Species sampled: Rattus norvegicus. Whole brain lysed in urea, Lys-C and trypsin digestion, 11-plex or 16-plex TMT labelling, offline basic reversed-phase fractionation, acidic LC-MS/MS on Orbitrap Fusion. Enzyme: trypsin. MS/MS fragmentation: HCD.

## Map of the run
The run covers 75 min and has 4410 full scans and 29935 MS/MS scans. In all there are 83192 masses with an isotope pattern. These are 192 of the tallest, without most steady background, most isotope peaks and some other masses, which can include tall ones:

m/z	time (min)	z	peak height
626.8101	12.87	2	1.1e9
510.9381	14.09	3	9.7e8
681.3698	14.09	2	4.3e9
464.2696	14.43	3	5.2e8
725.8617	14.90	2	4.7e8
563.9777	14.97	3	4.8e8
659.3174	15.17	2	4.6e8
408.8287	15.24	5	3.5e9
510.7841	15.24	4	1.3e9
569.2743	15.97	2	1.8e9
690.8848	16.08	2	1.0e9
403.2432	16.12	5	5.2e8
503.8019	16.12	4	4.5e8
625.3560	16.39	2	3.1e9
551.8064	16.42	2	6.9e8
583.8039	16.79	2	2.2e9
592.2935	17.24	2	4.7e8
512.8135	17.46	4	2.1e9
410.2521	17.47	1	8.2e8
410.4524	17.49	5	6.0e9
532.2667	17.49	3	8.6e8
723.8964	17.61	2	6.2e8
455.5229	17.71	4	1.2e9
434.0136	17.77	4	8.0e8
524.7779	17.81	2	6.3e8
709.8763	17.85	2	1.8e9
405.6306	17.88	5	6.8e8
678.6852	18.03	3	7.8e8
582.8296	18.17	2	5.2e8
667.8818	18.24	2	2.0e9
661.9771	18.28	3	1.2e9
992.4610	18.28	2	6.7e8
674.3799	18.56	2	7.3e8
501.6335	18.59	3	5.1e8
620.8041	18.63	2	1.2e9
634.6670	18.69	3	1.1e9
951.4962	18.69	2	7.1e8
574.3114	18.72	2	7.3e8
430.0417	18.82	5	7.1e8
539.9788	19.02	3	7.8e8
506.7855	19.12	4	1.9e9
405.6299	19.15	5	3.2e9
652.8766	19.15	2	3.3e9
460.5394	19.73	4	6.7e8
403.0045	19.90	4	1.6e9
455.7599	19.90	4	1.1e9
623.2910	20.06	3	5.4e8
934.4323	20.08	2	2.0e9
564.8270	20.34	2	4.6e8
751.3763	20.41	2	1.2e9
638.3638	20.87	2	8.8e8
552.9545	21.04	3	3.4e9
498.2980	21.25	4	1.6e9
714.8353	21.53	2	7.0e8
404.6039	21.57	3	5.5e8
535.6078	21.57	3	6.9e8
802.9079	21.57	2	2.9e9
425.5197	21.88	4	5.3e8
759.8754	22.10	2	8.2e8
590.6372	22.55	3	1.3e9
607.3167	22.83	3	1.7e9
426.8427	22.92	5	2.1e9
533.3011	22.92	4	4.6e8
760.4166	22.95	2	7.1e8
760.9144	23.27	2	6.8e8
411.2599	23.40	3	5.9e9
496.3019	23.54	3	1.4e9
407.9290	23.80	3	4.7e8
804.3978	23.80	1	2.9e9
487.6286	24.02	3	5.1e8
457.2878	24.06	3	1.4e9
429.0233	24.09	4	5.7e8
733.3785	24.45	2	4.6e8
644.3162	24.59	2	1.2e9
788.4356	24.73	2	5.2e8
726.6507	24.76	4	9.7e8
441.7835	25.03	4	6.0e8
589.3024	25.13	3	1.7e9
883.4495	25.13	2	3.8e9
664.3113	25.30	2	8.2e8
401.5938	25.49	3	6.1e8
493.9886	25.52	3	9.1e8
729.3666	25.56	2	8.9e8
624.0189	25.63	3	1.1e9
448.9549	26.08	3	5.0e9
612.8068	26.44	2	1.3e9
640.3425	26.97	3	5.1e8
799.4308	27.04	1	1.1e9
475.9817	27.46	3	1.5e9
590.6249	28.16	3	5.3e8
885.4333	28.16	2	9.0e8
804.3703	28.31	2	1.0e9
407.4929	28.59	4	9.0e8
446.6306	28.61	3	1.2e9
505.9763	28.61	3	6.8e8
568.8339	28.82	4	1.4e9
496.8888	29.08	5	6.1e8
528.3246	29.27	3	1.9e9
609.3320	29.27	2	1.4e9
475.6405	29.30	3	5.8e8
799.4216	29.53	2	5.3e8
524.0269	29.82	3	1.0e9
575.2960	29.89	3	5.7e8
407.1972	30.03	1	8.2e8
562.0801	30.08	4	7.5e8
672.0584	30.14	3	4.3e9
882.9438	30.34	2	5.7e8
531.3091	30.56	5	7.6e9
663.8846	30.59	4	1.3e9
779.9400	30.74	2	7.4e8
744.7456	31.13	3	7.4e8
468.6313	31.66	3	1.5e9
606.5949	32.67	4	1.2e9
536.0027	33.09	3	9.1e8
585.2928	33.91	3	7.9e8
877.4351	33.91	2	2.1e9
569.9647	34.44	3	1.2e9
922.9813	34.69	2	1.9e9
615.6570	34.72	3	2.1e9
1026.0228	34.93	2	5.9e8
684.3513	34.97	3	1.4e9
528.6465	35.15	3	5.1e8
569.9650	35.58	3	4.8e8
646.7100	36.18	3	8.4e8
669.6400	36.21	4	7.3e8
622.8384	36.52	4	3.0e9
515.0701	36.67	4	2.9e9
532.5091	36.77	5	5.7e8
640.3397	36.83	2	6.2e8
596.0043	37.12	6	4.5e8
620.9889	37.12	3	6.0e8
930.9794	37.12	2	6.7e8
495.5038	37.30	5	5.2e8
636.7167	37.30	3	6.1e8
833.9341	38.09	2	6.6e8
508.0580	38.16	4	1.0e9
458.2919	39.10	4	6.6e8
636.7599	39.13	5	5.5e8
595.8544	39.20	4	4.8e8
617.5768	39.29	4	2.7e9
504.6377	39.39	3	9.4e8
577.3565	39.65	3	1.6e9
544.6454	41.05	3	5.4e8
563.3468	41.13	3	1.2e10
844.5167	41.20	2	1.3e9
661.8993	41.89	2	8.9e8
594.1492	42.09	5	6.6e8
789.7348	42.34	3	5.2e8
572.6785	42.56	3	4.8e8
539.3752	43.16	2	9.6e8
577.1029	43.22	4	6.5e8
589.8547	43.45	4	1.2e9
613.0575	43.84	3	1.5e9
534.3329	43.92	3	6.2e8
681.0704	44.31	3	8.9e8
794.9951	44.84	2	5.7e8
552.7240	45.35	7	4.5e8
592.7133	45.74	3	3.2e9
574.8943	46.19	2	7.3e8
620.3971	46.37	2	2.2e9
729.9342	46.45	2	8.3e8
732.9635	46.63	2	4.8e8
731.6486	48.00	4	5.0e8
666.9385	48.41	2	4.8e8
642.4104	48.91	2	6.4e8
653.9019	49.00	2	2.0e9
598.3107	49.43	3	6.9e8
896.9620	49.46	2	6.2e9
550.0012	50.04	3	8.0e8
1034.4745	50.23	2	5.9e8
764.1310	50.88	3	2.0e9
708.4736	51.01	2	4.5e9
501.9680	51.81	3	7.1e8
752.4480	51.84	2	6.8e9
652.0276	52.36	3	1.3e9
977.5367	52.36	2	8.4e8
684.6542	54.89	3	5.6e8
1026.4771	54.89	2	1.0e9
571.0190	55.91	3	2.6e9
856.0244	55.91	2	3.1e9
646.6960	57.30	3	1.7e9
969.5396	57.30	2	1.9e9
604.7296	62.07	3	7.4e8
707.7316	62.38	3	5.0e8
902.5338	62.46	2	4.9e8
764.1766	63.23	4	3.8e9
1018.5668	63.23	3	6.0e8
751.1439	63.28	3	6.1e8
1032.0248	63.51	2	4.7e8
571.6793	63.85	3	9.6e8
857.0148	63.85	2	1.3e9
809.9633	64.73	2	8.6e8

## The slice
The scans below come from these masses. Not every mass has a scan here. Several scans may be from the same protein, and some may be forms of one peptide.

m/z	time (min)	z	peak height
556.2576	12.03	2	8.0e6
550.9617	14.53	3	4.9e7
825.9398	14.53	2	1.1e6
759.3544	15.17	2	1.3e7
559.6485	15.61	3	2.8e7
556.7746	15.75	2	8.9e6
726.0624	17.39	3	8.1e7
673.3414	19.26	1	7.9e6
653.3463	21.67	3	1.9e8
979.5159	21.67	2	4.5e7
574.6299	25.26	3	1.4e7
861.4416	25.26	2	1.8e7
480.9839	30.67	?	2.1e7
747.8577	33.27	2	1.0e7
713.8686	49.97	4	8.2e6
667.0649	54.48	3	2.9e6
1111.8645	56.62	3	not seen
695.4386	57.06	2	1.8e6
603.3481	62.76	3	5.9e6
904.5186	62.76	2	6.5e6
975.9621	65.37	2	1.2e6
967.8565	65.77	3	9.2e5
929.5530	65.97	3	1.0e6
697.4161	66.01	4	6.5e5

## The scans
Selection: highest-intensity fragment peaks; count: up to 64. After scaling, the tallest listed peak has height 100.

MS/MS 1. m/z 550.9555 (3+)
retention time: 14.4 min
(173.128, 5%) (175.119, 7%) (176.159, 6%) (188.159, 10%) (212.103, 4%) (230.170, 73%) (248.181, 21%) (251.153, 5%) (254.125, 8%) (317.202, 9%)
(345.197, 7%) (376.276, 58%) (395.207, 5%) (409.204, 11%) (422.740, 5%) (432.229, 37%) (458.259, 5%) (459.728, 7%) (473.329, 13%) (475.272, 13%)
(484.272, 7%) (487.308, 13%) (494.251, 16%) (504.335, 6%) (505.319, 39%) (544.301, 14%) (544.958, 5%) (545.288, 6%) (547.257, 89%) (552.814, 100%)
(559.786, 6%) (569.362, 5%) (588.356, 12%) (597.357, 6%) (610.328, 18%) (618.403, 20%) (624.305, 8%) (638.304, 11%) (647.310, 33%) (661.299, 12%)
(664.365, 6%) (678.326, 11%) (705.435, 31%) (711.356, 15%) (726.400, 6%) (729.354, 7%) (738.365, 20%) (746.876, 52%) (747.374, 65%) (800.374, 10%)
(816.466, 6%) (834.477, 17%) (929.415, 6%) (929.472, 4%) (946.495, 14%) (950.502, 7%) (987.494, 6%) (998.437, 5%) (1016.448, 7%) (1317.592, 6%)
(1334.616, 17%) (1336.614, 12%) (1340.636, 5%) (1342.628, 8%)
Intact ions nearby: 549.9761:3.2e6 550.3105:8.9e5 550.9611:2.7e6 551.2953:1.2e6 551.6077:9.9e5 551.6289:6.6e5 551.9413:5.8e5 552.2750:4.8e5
Annotation: {"y1": 376.276, "y2": 504.335, "y3": 664.365, "b1": 345.197, "b2^2": 251.153, "b6": 987.494, "b6^2": 494.251, "y2-17": 487.308, "b2-17": 484.272, "b3-17": 597.357, "b4-17": 726.400, "a1": 317.202, "precursor-18^3": 544.958, "cleaved tag": 230.170, "precursor-18^3 isotope": 545.288}
Matches:
1. (tmt)-DRIEEDC(cam)QK(tmt), probability 99%
Likely interfering peptide: (tmt)-SDDNRESLEK(tmt), charge 3, m/z 550.96; its peaks: b2 432.229, y2 505.319, b3 547.257, y3 618.403, b4 661.299, y4 705.435, y5 834.477

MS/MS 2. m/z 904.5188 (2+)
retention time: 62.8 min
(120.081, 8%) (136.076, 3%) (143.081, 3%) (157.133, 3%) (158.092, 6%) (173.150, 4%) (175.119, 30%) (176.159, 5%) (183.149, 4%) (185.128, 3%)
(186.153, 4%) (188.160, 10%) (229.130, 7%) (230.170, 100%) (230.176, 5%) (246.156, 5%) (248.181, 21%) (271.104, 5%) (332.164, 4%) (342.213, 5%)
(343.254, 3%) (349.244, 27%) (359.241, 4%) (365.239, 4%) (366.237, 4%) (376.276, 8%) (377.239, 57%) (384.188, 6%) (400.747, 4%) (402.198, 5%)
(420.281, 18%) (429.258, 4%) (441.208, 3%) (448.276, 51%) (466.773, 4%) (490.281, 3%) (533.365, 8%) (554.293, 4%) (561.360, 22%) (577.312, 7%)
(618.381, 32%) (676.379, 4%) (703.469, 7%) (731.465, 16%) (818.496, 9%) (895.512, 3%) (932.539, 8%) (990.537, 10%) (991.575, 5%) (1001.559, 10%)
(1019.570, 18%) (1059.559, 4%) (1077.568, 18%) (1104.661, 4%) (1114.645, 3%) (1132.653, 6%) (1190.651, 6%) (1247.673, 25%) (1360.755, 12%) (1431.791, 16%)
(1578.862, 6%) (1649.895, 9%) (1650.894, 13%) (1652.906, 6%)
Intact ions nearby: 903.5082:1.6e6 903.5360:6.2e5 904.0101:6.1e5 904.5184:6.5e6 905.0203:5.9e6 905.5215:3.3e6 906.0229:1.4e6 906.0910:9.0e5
Annotation: {"y1": 175.119, "y2": 246.156, "y3": 359.241, "y4": 490.281, "y5": 577.312, "y6": 676.379, "y10": 990.537, "y11": 1077.568, "y12": 1190.651, "y13": 1247.673, "y14": 1360.755, "y15": 1431.791, "b1": 377.239, "b2": 448.276, "b3": 561.360, "b4": 618.381, "b5": 731.465, "b6": 818.496, "b8": 932.539, "b9": 1019.570, "b10": 1132.653, "y1-17": 158.092, "y2-17": 229.130, "y3-17": 342.213, "y11-18": 1059.559, "b9-18": 1001.559, "b10-18": 1114.645, "a1": 349.244, "a2": 420.281, "a3": 533.365, "a5": 703.469, "a9": 991.575, "a10": 1104.661, "precursor-18^2": 895.512, "internal AL-28": 157.133, "internal AL": 185.128, "internal SML": 332.164, "imm F": 120.081, "cleaved tag": 230.170}
Matches:
1. (tmt)-FALGLSGGSLVSMLAR, probability 99%

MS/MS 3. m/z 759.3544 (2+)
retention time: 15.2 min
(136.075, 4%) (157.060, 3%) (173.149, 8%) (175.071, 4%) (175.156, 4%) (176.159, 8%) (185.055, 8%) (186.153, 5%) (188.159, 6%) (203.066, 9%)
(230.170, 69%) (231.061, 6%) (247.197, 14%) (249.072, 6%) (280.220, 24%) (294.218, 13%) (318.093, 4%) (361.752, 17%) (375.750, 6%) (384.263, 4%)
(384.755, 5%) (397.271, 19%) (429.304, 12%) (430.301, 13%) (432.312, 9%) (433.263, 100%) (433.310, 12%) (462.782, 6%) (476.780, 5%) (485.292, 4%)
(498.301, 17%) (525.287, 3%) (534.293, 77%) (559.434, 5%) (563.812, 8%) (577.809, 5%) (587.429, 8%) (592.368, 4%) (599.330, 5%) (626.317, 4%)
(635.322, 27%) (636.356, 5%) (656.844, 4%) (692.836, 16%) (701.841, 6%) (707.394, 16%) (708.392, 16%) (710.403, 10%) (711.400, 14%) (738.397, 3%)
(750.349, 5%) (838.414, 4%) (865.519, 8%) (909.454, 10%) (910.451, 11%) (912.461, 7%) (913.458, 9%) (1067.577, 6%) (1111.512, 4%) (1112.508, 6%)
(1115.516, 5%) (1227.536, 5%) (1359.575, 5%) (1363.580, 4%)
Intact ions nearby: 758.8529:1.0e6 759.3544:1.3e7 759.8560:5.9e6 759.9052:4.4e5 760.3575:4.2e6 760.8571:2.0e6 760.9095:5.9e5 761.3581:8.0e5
Annotation: {"y2": 249.072, "b1": 587.429, "b3": 865.519, "b4^2": 476.780, "b5": 1067.577, "b5^2": 534.293, "b6^2": 577.809, "b7^2": 635.322, "b8^2": 692.836, "y2-18": 231.061, "b5-18^2": 525.287, "b7-18^2": 626.317, "a1": 559.434, "precursor-18^2": 750.349, "internal DSD": 318.093, "imm Y": 136.075, "cleaved tag": 230.170}
Matches:
1. (tmt)-K(tmt)YDSDSDDD, probability 90%

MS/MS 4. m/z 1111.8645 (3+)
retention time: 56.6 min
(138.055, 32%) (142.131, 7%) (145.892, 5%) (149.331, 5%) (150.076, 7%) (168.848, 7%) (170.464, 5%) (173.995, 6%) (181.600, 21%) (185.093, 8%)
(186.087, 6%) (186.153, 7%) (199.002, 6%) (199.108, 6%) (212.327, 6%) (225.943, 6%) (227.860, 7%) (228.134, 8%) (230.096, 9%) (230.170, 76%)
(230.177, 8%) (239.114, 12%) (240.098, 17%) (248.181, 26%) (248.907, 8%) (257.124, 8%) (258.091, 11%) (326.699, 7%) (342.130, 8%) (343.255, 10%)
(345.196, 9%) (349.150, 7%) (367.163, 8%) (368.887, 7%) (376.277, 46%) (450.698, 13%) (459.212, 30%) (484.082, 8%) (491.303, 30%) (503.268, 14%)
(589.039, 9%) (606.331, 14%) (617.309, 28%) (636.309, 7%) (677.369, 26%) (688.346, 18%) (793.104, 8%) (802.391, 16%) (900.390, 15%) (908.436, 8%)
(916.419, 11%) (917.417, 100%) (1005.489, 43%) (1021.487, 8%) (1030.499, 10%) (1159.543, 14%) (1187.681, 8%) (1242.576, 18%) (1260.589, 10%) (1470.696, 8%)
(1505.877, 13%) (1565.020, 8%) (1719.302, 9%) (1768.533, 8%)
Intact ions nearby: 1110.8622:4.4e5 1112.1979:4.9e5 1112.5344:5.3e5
Annotation: {"y1": 376.277, "y2": 491.303, "y3": 606.331, "y4": 677.369, "y6": 908.436, "y7": 1005.489, "b1": 345.196, "b3": 503.268, "b4": 617.309, "b5": 688.346, "b6": 802.391, "b7": 917.417, "b8": 1030.499, "b9": 1159.543, "b10": 1260.589, "b7-17": 900.390, "b10-18": 1242.576, "b12-17": 1470.696, "internal AN": 186.087, "internal VQ": 228.134, "internal PC(cam)-28": 230.096, "internal QQ": 257.124, "internal PC(cam)": 258.091, "internal DIET": 459.212, "cleaved tag": 230.170}
Matches:
1. (tmt)-DSANANDIETVQQLLEDGADPC(cam)AADDK(tmt), probability 99%

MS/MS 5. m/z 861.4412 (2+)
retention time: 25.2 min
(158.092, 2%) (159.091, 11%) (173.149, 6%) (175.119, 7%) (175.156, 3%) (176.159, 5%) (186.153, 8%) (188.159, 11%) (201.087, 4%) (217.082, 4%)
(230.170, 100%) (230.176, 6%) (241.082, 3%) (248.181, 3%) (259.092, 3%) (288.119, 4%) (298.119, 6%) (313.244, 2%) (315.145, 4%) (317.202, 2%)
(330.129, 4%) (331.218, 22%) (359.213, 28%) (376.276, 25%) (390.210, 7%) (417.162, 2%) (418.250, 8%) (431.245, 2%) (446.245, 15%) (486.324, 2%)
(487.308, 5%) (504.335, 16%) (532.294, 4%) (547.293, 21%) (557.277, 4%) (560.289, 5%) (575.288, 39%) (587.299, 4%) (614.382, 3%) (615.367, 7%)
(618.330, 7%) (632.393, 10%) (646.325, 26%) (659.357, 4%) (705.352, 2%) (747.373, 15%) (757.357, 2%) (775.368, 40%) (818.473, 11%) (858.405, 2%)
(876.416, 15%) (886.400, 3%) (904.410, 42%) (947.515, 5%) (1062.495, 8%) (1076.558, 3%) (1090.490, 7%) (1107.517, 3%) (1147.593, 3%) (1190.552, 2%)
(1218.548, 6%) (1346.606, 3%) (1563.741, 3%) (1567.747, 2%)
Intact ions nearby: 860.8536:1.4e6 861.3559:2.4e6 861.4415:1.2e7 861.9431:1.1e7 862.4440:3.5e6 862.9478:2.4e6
Annotation: {"y1": 376.276, "y2": 504.335, "y3": 632.393, "y4": 818.473, "y5": 947.515, "y6": 1076.558, "y7": 1147.593, "b1": 359.213, "b2": 446.245, "b3": 575.288, "b4": 646.325, "b5": 775.368, "b6": 904.410, "b7": 1090.490, "b8": 1218.548, "b9": 1346.606, "y2-18": 486.324, "y2-17": 487.308, "y3-18": 614.382, "y3-17": 615.367, "b3-18": 557.277, "b5-18": 757.357, "b6-18": 886.400, "a1": 331.218, "a2": 418.250, "a3": 547.293, "a4": 618.330, "a5": 747.373, "a6": 876.416, "a7": 1062.495, "a8": 1190.552, "internal EA": 201.087, "internal SE": 217.082, "internal EE-18": 241.082, "internal EE": 259.092, "internal SEA": 288.119, "internal WQ": 315.145, "internal EAE": 330.129, "internal SEAE": 417.162, "imm W": 159.091, "cleaved tag": 230.170}
Matches:
1. (tmt)-ESEAEEWQQK(tmt), probability 99%
Likely interfering peptide: (tmt)-SNEVTQEISDNTR, charge 2, m/z 861.43; its peaks: y1 175.119, y3 390.210, b2 431.245, b3 560.289, b4 659.357, y6 705.352

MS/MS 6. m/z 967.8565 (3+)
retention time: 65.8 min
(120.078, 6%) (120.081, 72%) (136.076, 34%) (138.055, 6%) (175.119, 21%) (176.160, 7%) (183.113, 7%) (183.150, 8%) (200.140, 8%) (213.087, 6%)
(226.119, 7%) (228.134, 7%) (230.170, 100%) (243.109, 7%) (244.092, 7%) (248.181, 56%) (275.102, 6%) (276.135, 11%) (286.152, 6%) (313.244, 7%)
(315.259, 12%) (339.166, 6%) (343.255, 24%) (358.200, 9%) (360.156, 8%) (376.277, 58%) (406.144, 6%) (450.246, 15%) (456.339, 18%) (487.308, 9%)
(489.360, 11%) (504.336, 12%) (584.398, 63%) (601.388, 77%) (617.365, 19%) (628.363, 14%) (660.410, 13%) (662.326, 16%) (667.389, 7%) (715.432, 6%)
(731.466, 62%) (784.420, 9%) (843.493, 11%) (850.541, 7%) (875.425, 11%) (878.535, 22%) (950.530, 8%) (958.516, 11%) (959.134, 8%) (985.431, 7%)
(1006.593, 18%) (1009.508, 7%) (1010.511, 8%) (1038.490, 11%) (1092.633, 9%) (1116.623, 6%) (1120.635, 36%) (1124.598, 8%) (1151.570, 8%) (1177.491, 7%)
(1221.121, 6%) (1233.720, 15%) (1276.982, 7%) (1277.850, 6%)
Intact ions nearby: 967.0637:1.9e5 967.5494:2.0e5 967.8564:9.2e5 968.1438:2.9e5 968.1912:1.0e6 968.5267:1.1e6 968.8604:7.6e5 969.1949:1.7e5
Annotation: {"y1": 376.277, "y2": 504.336, "y3": 601.388, "y4": 715.432, "y6": 843.493, "y7": 958.516, "b1": 343.255, "b2": 456.339, "b3": 584.398, "b4": 731.466, "b5": 878.535, "b6": 1006.593, "b7": 1120.635, "b8": 1233.720, "y2-17": 487.308, "a1": 315.259, "a5": 850.541, "internal NI-28": 200.140, "internal PQ": 226.119, "internal NI": 228.134, "internal QN": 243.109, "internal DGA": 244.092, "internal QF": 276.135, "imm F": 120.081, "imm Y": 136.076, "cleaved tag": 230.170}
Matches:
1. (tmt)-LLQFFQNIIYTEGFDGANPQK(tmt), probability 99%

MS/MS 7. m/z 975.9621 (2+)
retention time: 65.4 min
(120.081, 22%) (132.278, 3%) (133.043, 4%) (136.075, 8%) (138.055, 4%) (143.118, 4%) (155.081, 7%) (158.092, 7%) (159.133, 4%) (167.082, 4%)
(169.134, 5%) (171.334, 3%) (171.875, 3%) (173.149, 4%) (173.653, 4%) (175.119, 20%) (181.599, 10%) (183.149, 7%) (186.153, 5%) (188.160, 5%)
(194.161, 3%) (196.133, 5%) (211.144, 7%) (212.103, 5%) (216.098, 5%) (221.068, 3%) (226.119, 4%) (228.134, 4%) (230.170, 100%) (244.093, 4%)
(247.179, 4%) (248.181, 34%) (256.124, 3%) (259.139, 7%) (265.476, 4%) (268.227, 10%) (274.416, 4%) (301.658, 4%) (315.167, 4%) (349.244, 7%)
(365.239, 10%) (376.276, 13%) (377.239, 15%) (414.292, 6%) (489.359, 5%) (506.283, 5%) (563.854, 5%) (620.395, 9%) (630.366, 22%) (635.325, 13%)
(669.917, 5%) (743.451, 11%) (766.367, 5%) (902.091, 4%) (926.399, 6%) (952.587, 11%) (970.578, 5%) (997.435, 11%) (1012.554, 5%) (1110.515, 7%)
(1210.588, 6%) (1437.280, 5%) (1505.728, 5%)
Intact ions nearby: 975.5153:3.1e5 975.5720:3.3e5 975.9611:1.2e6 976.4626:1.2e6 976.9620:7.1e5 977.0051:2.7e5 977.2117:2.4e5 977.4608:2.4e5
Annotation: {"y1": 175.119, "b1": 377.239, "b2": 506.283, "b3": 635.325, "b4": 766.367, "b5": 926.399, "b6": 997.435, "b7": 1110.515, "y1-17": 158.092, "y2-17": 259.139, "a1": 349.244, "imm F": 120.081, "imm C(cam)": 133.043, "cleaved tag": 230.170}
Matches:
1. (tmt)-FEEMC(cam)ALVMGMFTR, probability 99%

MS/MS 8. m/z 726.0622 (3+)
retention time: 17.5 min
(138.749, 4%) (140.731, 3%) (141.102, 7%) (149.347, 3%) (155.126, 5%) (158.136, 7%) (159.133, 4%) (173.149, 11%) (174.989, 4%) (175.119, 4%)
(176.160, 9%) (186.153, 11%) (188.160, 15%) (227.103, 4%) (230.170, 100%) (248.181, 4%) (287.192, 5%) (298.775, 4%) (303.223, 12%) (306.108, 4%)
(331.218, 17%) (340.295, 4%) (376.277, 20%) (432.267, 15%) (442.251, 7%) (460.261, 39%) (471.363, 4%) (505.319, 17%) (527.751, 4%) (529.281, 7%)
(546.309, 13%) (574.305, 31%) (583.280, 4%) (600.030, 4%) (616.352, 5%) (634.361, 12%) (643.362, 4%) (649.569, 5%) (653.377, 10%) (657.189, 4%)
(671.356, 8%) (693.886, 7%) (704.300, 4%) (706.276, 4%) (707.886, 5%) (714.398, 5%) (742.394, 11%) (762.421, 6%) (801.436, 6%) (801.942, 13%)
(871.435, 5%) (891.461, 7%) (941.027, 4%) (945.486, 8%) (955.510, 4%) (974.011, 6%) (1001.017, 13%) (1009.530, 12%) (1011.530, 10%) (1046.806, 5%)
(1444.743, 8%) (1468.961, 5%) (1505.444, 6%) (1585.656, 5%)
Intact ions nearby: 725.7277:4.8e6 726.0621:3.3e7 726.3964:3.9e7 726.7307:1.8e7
Annotation: {"y1": 376.277, "y2": 505.319, "y3": 634.361, "y4": 762.421, "y5": 891.461, "y7^2": 653.377, "y10^2": 801.942, "b1": 331.218, "b2": 460.261, "b3": 574.305, "b4": 671.356, "b5": 742.394, "b6": 871.435, "b8^2": 643.362, "b9^2": 707.886, "y3-18": 616.352, "b2-18": 442.251, "a1": 303.223, "a2": 432.267, "a3": 546.309, "a5": 714.398, "cleaved tag": 230.170}
Matches:
1. (tmt)-TENPAEGK(tmt)EQEEK(tmt), probability 99%

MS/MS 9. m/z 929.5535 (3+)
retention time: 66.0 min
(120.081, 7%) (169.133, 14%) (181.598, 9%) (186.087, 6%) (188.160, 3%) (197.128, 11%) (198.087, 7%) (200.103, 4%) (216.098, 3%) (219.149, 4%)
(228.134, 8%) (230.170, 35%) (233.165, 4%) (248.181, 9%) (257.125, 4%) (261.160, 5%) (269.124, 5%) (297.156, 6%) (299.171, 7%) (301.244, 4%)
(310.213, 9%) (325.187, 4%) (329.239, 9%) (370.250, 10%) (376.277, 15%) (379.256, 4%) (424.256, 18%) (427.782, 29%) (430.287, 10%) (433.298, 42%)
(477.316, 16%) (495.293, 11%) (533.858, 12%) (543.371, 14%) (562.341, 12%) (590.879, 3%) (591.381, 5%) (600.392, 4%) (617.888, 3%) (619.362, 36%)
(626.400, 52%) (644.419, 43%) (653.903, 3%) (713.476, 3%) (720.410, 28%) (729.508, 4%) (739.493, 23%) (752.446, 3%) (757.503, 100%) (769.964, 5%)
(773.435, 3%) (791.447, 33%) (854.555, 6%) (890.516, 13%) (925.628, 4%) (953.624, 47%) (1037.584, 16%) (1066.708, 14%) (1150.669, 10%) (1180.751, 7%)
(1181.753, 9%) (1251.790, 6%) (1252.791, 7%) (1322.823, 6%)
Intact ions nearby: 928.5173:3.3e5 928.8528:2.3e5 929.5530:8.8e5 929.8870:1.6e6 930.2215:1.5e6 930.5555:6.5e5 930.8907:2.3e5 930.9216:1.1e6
Annotation: {"y1": 376.277, "y2": 433.298, "y3": 562.341, "y4": 619.362, "y5": 720.410, "y6": 791.447, "y7": 890.516, "y8": 1037.584, "y9": 1150.669, "b1": 329.239, "b2": 430.287, "b3": 543.371, "b4": 644.419, "b5": 757.503, "b6": 854.555, "b7": 953.624, "b8": 1066.708, "b9": 1180.751, "b10": 1251.790, "b11": 1322.823, "y6-18": 773.435, "b5-18": 739.493, "a1": 301.244, "a5": 729.508, "a7": 925.628, "internal PV-28": 169.133, "internal NA": 186.087, "internal PV": 197.128, "internal QS-18": 198.087, "internal AQ": 200.103, "internal QS": 216.098, "internal LN": 228.134, "internal IF-28": 233.165, "internal NAA": 257.125, "internal IF": 261.160, "internal LNA": 299.171, "internal LPV": 310.213, "internal PVLN": 424.256, "internal PVLNA": 495.293, "imm F": 120.081, "cleaved tag": 230.170, "b9 isotope": 1181.753, "b10 isotope": 1252.791}
Matches:
1. (tmt)-VTLTLPVLNAAQSVIFVATGEGK(tmt), probability 99%

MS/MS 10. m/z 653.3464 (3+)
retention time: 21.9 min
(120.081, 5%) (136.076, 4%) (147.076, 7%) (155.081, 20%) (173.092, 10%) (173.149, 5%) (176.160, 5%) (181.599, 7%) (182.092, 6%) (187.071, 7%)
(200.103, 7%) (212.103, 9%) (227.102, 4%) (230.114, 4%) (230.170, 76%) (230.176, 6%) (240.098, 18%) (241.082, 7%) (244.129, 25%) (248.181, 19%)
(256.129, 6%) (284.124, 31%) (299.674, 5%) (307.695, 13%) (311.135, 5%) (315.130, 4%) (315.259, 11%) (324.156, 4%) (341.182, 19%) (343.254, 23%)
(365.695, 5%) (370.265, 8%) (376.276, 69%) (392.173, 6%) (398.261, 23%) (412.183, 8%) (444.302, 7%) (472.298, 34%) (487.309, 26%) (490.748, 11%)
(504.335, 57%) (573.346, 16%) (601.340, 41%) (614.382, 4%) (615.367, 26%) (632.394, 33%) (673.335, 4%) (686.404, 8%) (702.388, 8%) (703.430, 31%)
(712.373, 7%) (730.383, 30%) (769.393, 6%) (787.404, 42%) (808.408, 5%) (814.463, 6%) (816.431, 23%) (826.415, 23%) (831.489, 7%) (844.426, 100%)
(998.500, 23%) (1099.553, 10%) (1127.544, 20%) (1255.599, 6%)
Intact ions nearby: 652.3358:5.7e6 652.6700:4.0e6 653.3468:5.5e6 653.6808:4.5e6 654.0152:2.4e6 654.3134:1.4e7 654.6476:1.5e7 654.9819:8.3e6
Annotation: {"y1": 376.276, "y2": 504.335, "y3": 632.394, "y4": 703.430, "y5": 831.489, "b1": 343.254, "b2": 472.298, "b3": 601.340, "b4": 730.383, "b5": 787.404, "b6": 844.426, "b8": 998.500, "b9": 1127.544, "b10": 1255.599, "y2-17": 487.309, "y3-18": 614.382, "y3-17": 615.367, "y4-17": 686.404, "y5-17": 814.463, "b4-18": 712.373, "b5-18": 769.393, "b6-18": 826.415, "a1": 315.259, "a2": 444.302, "a3": 573.346, "a4": 702.388, "a6": 816.431, "a9": 1099.553, "internal GP": 155.081, "internal EG": 187.071, "internal QA": 200.103, "internal GGP": 212.103, "internal PGE": 284.124, "internal GEQ": 315.130, "internal PGEQ": 412.183, "cleaved tag": 230.170}
Matches:
1. (tmt)-LEEEGGPGEQAQQK(tmt), probability 99%

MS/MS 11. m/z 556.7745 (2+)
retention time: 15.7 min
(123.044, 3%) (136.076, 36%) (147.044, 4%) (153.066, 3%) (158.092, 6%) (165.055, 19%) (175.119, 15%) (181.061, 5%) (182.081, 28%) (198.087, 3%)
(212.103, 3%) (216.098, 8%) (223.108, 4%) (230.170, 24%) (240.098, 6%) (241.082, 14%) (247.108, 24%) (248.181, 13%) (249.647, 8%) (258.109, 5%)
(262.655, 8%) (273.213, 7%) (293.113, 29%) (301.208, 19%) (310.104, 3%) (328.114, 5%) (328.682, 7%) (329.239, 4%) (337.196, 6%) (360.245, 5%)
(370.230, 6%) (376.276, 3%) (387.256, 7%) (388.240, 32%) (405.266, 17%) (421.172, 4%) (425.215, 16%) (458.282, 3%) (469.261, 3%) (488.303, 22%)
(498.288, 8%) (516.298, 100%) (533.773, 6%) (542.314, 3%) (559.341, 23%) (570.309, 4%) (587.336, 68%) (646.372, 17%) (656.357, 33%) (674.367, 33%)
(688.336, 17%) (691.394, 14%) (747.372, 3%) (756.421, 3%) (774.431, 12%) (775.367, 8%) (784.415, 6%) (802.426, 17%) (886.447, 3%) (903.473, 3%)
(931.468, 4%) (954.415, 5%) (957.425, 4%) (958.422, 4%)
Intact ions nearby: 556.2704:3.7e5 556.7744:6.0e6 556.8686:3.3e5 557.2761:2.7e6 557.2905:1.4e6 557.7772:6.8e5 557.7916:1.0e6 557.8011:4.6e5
Annotation: {"y1": 182.081, "b1": 301.208, "b2": 388.240, "b3": 516.298, "b4": 587.336, "b5": 674.367, "b6": 802.426, "b7": 931.468, "y2-18": 293.113, "y3-18": 421.172, "b2-18": 370.230, "b3-18": 498.288, "b4-17": 570.309, "b5-18": 656.357, "b6-18": 784.415, "a1": 273.213, "a2": 360.245, "a3": 488.303, "a4": 559.341, "a5": 646.372, "a6": 774.431, "a7": 903.473, "internal SQ-18": 198.087, "internal SQ": 216.098, "internal QE-18": 240.098, "internal QE": 258.109, "imm Y": 136.076, "cleaved tag": 230.170}
Matches:
1. (tmt)-ASQASQEY, probability 99%

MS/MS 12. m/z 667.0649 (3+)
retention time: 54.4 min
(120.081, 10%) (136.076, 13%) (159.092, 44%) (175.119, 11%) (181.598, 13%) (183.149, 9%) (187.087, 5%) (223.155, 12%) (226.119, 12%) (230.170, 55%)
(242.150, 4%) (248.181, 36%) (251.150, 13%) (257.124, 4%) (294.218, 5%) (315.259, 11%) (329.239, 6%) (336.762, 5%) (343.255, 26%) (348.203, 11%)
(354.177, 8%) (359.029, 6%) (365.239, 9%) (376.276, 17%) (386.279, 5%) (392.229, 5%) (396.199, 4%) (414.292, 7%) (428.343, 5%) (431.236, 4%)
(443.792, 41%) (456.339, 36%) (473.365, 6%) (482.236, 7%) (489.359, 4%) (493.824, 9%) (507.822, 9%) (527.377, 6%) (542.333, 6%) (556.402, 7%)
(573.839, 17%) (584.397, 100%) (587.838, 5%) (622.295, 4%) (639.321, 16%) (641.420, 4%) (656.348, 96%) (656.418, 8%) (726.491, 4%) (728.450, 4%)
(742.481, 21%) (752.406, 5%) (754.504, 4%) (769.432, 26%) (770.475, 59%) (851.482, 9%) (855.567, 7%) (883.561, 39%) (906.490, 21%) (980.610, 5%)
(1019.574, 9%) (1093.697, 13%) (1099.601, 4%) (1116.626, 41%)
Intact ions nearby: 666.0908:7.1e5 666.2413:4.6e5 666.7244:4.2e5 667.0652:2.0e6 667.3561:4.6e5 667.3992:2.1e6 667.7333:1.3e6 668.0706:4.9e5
Annotation: {"y1": 175.119, "y3": 431.236, "y5": 656.348, "y6": 769.432, "y7": 906.490, "y8": 1019.574, "y9": 1116.626, "b1": 343.255, "b2": 456.339, "b3": 584.397, "b4": 770.475, "b5": 883.561, "b6": 980.610, "b7": 1093.697, "y5-17": 639.321, "y6-17": 752.406, "y9-17": 1099.601, "a1": 315.259, "a2": 428.343, "a3": 556.402, "a4": 742.481, "a5": 855.567, "internal LH-28": 223.155, "internal PQ": 226.119, "internal IQ": 242.150, "internal LH": 251.150, "internal QQ": 257.124, "internal PLH": 348.203, "internal PQQ": 354.177, "internal PQQQ": 482.236, "imm W": 159.092, "cleaved tag": 230.170}
Matches:
1. (tmt)-LIQWLPLHLPQQQR, probability 99%

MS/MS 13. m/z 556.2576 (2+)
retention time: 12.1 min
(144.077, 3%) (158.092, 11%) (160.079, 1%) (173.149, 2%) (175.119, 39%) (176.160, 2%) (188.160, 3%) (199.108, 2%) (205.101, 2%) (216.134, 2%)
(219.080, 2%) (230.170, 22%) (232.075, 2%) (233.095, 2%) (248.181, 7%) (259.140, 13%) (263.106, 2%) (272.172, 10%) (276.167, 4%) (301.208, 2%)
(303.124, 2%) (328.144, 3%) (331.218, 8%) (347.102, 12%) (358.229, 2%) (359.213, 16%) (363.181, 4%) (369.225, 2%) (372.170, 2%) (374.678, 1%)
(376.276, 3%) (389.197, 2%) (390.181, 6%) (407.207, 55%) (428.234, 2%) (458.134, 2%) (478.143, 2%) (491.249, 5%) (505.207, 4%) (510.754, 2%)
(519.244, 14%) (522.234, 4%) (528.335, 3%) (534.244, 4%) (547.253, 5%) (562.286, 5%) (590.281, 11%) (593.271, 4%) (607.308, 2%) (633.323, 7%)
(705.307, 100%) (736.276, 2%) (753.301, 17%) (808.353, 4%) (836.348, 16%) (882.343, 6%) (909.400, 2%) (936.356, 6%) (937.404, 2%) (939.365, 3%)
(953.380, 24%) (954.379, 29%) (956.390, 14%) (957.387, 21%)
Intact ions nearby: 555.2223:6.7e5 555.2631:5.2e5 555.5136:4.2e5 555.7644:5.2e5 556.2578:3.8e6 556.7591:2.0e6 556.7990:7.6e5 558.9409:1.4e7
Annotation: {"y1": 175.119, "y2": 276.167, "y3": 407.207, "y4": 522.234, "y5": 593.271, "y6": 753.301, "b1": 359.213, "b2": 519.244, "b3": 590.281, "b4": 705.307, "b5": 836.348, "b6": 937.404, "y1-17": 158.092, "y2-17": 259.140, "y3-18": 389.197, "y3-17": 390.181, "y4-17": 505.207, "y6-17": 736.276, "a1": 331.218, "a2": 491.249, "a3": 562.286, "a5": 808.353, "a6": 909.400, "precursor-18^2": 547.253, "internal MT-28": 205.101, "internal C(cam)A": 232.075, "internal MT": 233.095, "internal C(cam)AD": 347.102, "internal C(cam)ADM": 478.143, "cleaved tag": 230.170}
Matches:
1. (tmt)-EC(cam)ADMTR, probability 99%

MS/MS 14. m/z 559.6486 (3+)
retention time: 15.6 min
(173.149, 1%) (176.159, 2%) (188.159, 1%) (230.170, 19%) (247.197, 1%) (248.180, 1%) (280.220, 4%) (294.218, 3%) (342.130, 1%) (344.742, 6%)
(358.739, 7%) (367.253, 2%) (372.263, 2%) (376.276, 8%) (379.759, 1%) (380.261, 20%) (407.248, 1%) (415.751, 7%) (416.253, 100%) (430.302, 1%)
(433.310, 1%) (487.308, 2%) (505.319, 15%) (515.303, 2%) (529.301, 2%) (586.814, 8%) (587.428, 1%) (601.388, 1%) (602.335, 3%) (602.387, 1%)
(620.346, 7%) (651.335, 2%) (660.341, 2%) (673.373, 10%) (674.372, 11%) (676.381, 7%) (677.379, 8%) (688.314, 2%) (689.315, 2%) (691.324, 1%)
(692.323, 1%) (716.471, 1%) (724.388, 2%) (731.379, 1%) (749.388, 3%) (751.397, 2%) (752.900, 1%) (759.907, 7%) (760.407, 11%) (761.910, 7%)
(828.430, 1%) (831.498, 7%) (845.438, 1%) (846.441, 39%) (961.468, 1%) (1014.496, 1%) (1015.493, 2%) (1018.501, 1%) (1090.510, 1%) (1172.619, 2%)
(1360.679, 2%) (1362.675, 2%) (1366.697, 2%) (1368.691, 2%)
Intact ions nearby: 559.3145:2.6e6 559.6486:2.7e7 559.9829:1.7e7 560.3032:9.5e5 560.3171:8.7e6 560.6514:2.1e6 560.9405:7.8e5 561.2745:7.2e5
Annotation: {"y1": 376.276, "y2": 505.319, "y3": 620.346, "y4": 749.388, "y5": 846.441, "y6": 961.468, "y7": 1090.510, "b1": 587.428, "b1^2": 294.218, "b2": 716.471, "b2^2": 358.739, "b3": 831.498, "b3^2": 416.253, "b5^2": 529.301, "b6": 1172.619, "b6^2": 586.814, "b7^2": 651.335, "y2-18": 487.308, "y3-18": 602.335, "y4-18": 731.379, "y5-18": 828.430, "b3-18^2": 407.248, "internal EDP": 342.130, "cleaved tag": 230.170}
Matches:
1. (tmt)-K(tmt)EDPEDEK(tmt), probability 99%

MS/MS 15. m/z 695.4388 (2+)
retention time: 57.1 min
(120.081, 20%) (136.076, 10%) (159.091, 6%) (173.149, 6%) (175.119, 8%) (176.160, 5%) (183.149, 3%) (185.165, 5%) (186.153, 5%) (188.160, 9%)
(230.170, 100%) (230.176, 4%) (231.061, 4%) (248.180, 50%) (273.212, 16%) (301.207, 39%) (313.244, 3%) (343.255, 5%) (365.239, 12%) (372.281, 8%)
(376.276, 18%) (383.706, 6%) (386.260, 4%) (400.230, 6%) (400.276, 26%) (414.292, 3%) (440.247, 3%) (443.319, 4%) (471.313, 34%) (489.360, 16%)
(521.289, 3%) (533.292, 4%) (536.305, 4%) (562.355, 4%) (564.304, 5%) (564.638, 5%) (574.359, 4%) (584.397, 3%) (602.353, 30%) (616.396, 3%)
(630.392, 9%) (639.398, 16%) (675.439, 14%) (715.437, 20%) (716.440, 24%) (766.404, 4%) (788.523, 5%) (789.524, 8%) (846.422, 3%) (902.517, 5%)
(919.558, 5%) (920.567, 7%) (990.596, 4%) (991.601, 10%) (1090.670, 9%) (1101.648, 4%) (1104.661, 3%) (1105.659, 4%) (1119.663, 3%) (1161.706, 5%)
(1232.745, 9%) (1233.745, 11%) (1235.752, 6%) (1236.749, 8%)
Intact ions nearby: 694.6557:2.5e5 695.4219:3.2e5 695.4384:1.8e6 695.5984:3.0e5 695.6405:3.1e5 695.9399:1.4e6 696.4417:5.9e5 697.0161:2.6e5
Annotation: {"y2": 489.360, "y3": 675.439, "y4": 788.523, "y5": 919.558, "y6": 990.596, "b1": 301.207, "b2": 400.276, "b3": 471.313, "b4": 602.353, "b5": 715.437, "a1": 273.212, "a2": 372.281, "a3": 443.319, "a4": 574.359, "imm W": 159.091, "cleaved tag": 230.170}
Matches:
1. (tmt)-AVAMLWK(tmt)L, probability 99%

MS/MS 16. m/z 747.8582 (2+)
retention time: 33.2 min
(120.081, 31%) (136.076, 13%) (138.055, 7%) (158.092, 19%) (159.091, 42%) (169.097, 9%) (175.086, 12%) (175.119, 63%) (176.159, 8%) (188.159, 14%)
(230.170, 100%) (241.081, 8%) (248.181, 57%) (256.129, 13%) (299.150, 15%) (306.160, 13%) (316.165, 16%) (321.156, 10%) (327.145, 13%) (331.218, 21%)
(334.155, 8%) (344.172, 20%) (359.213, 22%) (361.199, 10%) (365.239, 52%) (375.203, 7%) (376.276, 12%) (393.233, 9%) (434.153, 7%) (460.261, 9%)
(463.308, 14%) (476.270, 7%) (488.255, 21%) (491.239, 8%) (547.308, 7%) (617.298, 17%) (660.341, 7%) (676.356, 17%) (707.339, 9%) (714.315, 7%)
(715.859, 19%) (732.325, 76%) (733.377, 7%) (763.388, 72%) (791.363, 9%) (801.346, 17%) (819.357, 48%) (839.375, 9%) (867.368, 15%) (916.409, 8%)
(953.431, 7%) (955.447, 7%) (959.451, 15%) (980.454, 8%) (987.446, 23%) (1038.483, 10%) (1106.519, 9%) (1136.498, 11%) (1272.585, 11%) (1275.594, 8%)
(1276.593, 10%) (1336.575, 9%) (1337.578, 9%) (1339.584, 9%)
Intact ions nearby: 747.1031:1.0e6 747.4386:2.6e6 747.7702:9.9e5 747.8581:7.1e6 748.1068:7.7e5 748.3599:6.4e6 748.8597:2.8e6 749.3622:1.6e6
Annotation: {"y1": 175.119, "y2": 361.199, "y5": 676.356, "y6": 763.388, "y9": 1136.498, "b1": 359.213, "b2": 488.255, "b3": 617.298, "b4": 732.325, "b5": 819.357, "b6": 916.409, "b7": 987.446, "y1-17": 158.092, "y2-17": 344.172, "y3-17": 491.239, "b4-18": 714.315, "b5-18": 801.346, "a1": 331.218, "a2": 460.261, "a5": 791.363, "a7": 959.451, "internal PA": 169.097, "internal SPA": 256.129, "internal FW-28": 306.160, "internal PAF": 316.165, "internal FW": 334.155, "imm F": 120.081, "imm W": 159.091, "cleaved tag": 230.170}
Matches:
1. (tmt)-EEEDSPAFWR, probability 99%

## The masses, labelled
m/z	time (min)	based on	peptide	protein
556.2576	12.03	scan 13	(tmt)-EC(cam)ADMTR	Tceal5
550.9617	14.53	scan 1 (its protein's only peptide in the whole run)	(tmt)-DRIEEDC(cam)QK(tmt)	Myd88 (rests on one peptide)
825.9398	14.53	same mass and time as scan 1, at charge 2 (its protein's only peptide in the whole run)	(tmt)-DRIEEDC(cam)QK(tmt)	Myd88 (rests on one peptide)
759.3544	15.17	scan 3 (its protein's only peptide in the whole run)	(tmt)-K(tmt)YDSDSDDD	Txndc9 (rests on one peptide)
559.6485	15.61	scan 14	(tmt)-K(tmt)EDPEDEK(tmt)	Cast
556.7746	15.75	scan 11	(tmt)-ASQASQEY	H2ax
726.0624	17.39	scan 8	(tmt)-TENPAEGK(tmt)EQEEK(tmt)	Matr3
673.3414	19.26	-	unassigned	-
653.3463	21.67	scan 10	(tmt)-LEEEGGPGEQAQQK(tmt)	Tceal5
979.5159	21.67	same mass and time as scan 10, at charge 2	(tmt)-LEEEGGPGEQAQQK(tmt)	Tceal5
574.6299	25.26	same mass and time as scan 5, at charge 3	(tmt)-ESEAEEWQQK(tmt)	a variant or close relative of Rdx
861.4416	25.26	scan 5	(tmt)-ESEAEEWQQK(tmt)	a variant or close relative of Rdx
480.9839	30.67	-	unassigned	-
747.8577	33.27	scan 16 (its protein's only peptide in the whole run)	(tmt)-EEEDSPAFWR	Fhit (rests on one peptide)
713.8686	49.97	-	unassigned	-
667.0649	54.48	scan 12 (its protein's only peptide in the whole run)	(tmt)-LIQWLPLHLPQQQR	Acad10 (rests on one peptide)
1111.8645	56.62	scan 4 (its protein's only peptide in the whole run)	(tmt)-DSANANDIETVQQLLEDGADPC(cam)AADDK(tmt)	Ankrd54 (rests on one peptide)
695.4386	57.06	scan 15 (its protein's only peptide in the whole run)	(tmt)-AVAMLWK(tmt)L	Sdhd (rests on one peptide)
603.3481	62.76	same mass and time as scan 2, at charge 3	(tmt)-FALGLSGGSLVSMLAR	Pgls
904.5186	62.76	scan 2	(tmt)-FALGLSGGSLVSMLAR	Pgls
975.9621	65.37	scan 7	(tmt)-FEEMC(cam)ALVMGMFTR	Oga
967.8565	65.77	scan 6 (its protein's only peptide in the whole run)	(tmt)-LLQFFQNIIYTEGFDGANPQK(tmt)	Elp4 (rests on one peptide)
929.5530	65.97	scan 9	(tmt)-VTLTLPVLNAAQSVIFVATGEGK(tmt)	Pgls
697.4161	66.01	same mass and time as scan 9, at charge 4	(tmt)-VTLTLPVLNAAQSVIFVATGEGK(tmt)	Pgls

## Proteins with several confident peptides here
- Scans 2 and 9: 2 peptides of 6-phosphogluconolactonase (Pgls, P85971). These scans cover residues 41-56 and 186-208 of its 257 residues.
- Scans 10 and 13: 2 peptides of Transcription elongation factor A like 5 (Tceal5, M0RDJ7). These scans cover residues 82-95 and 176-182 of its 235 residues.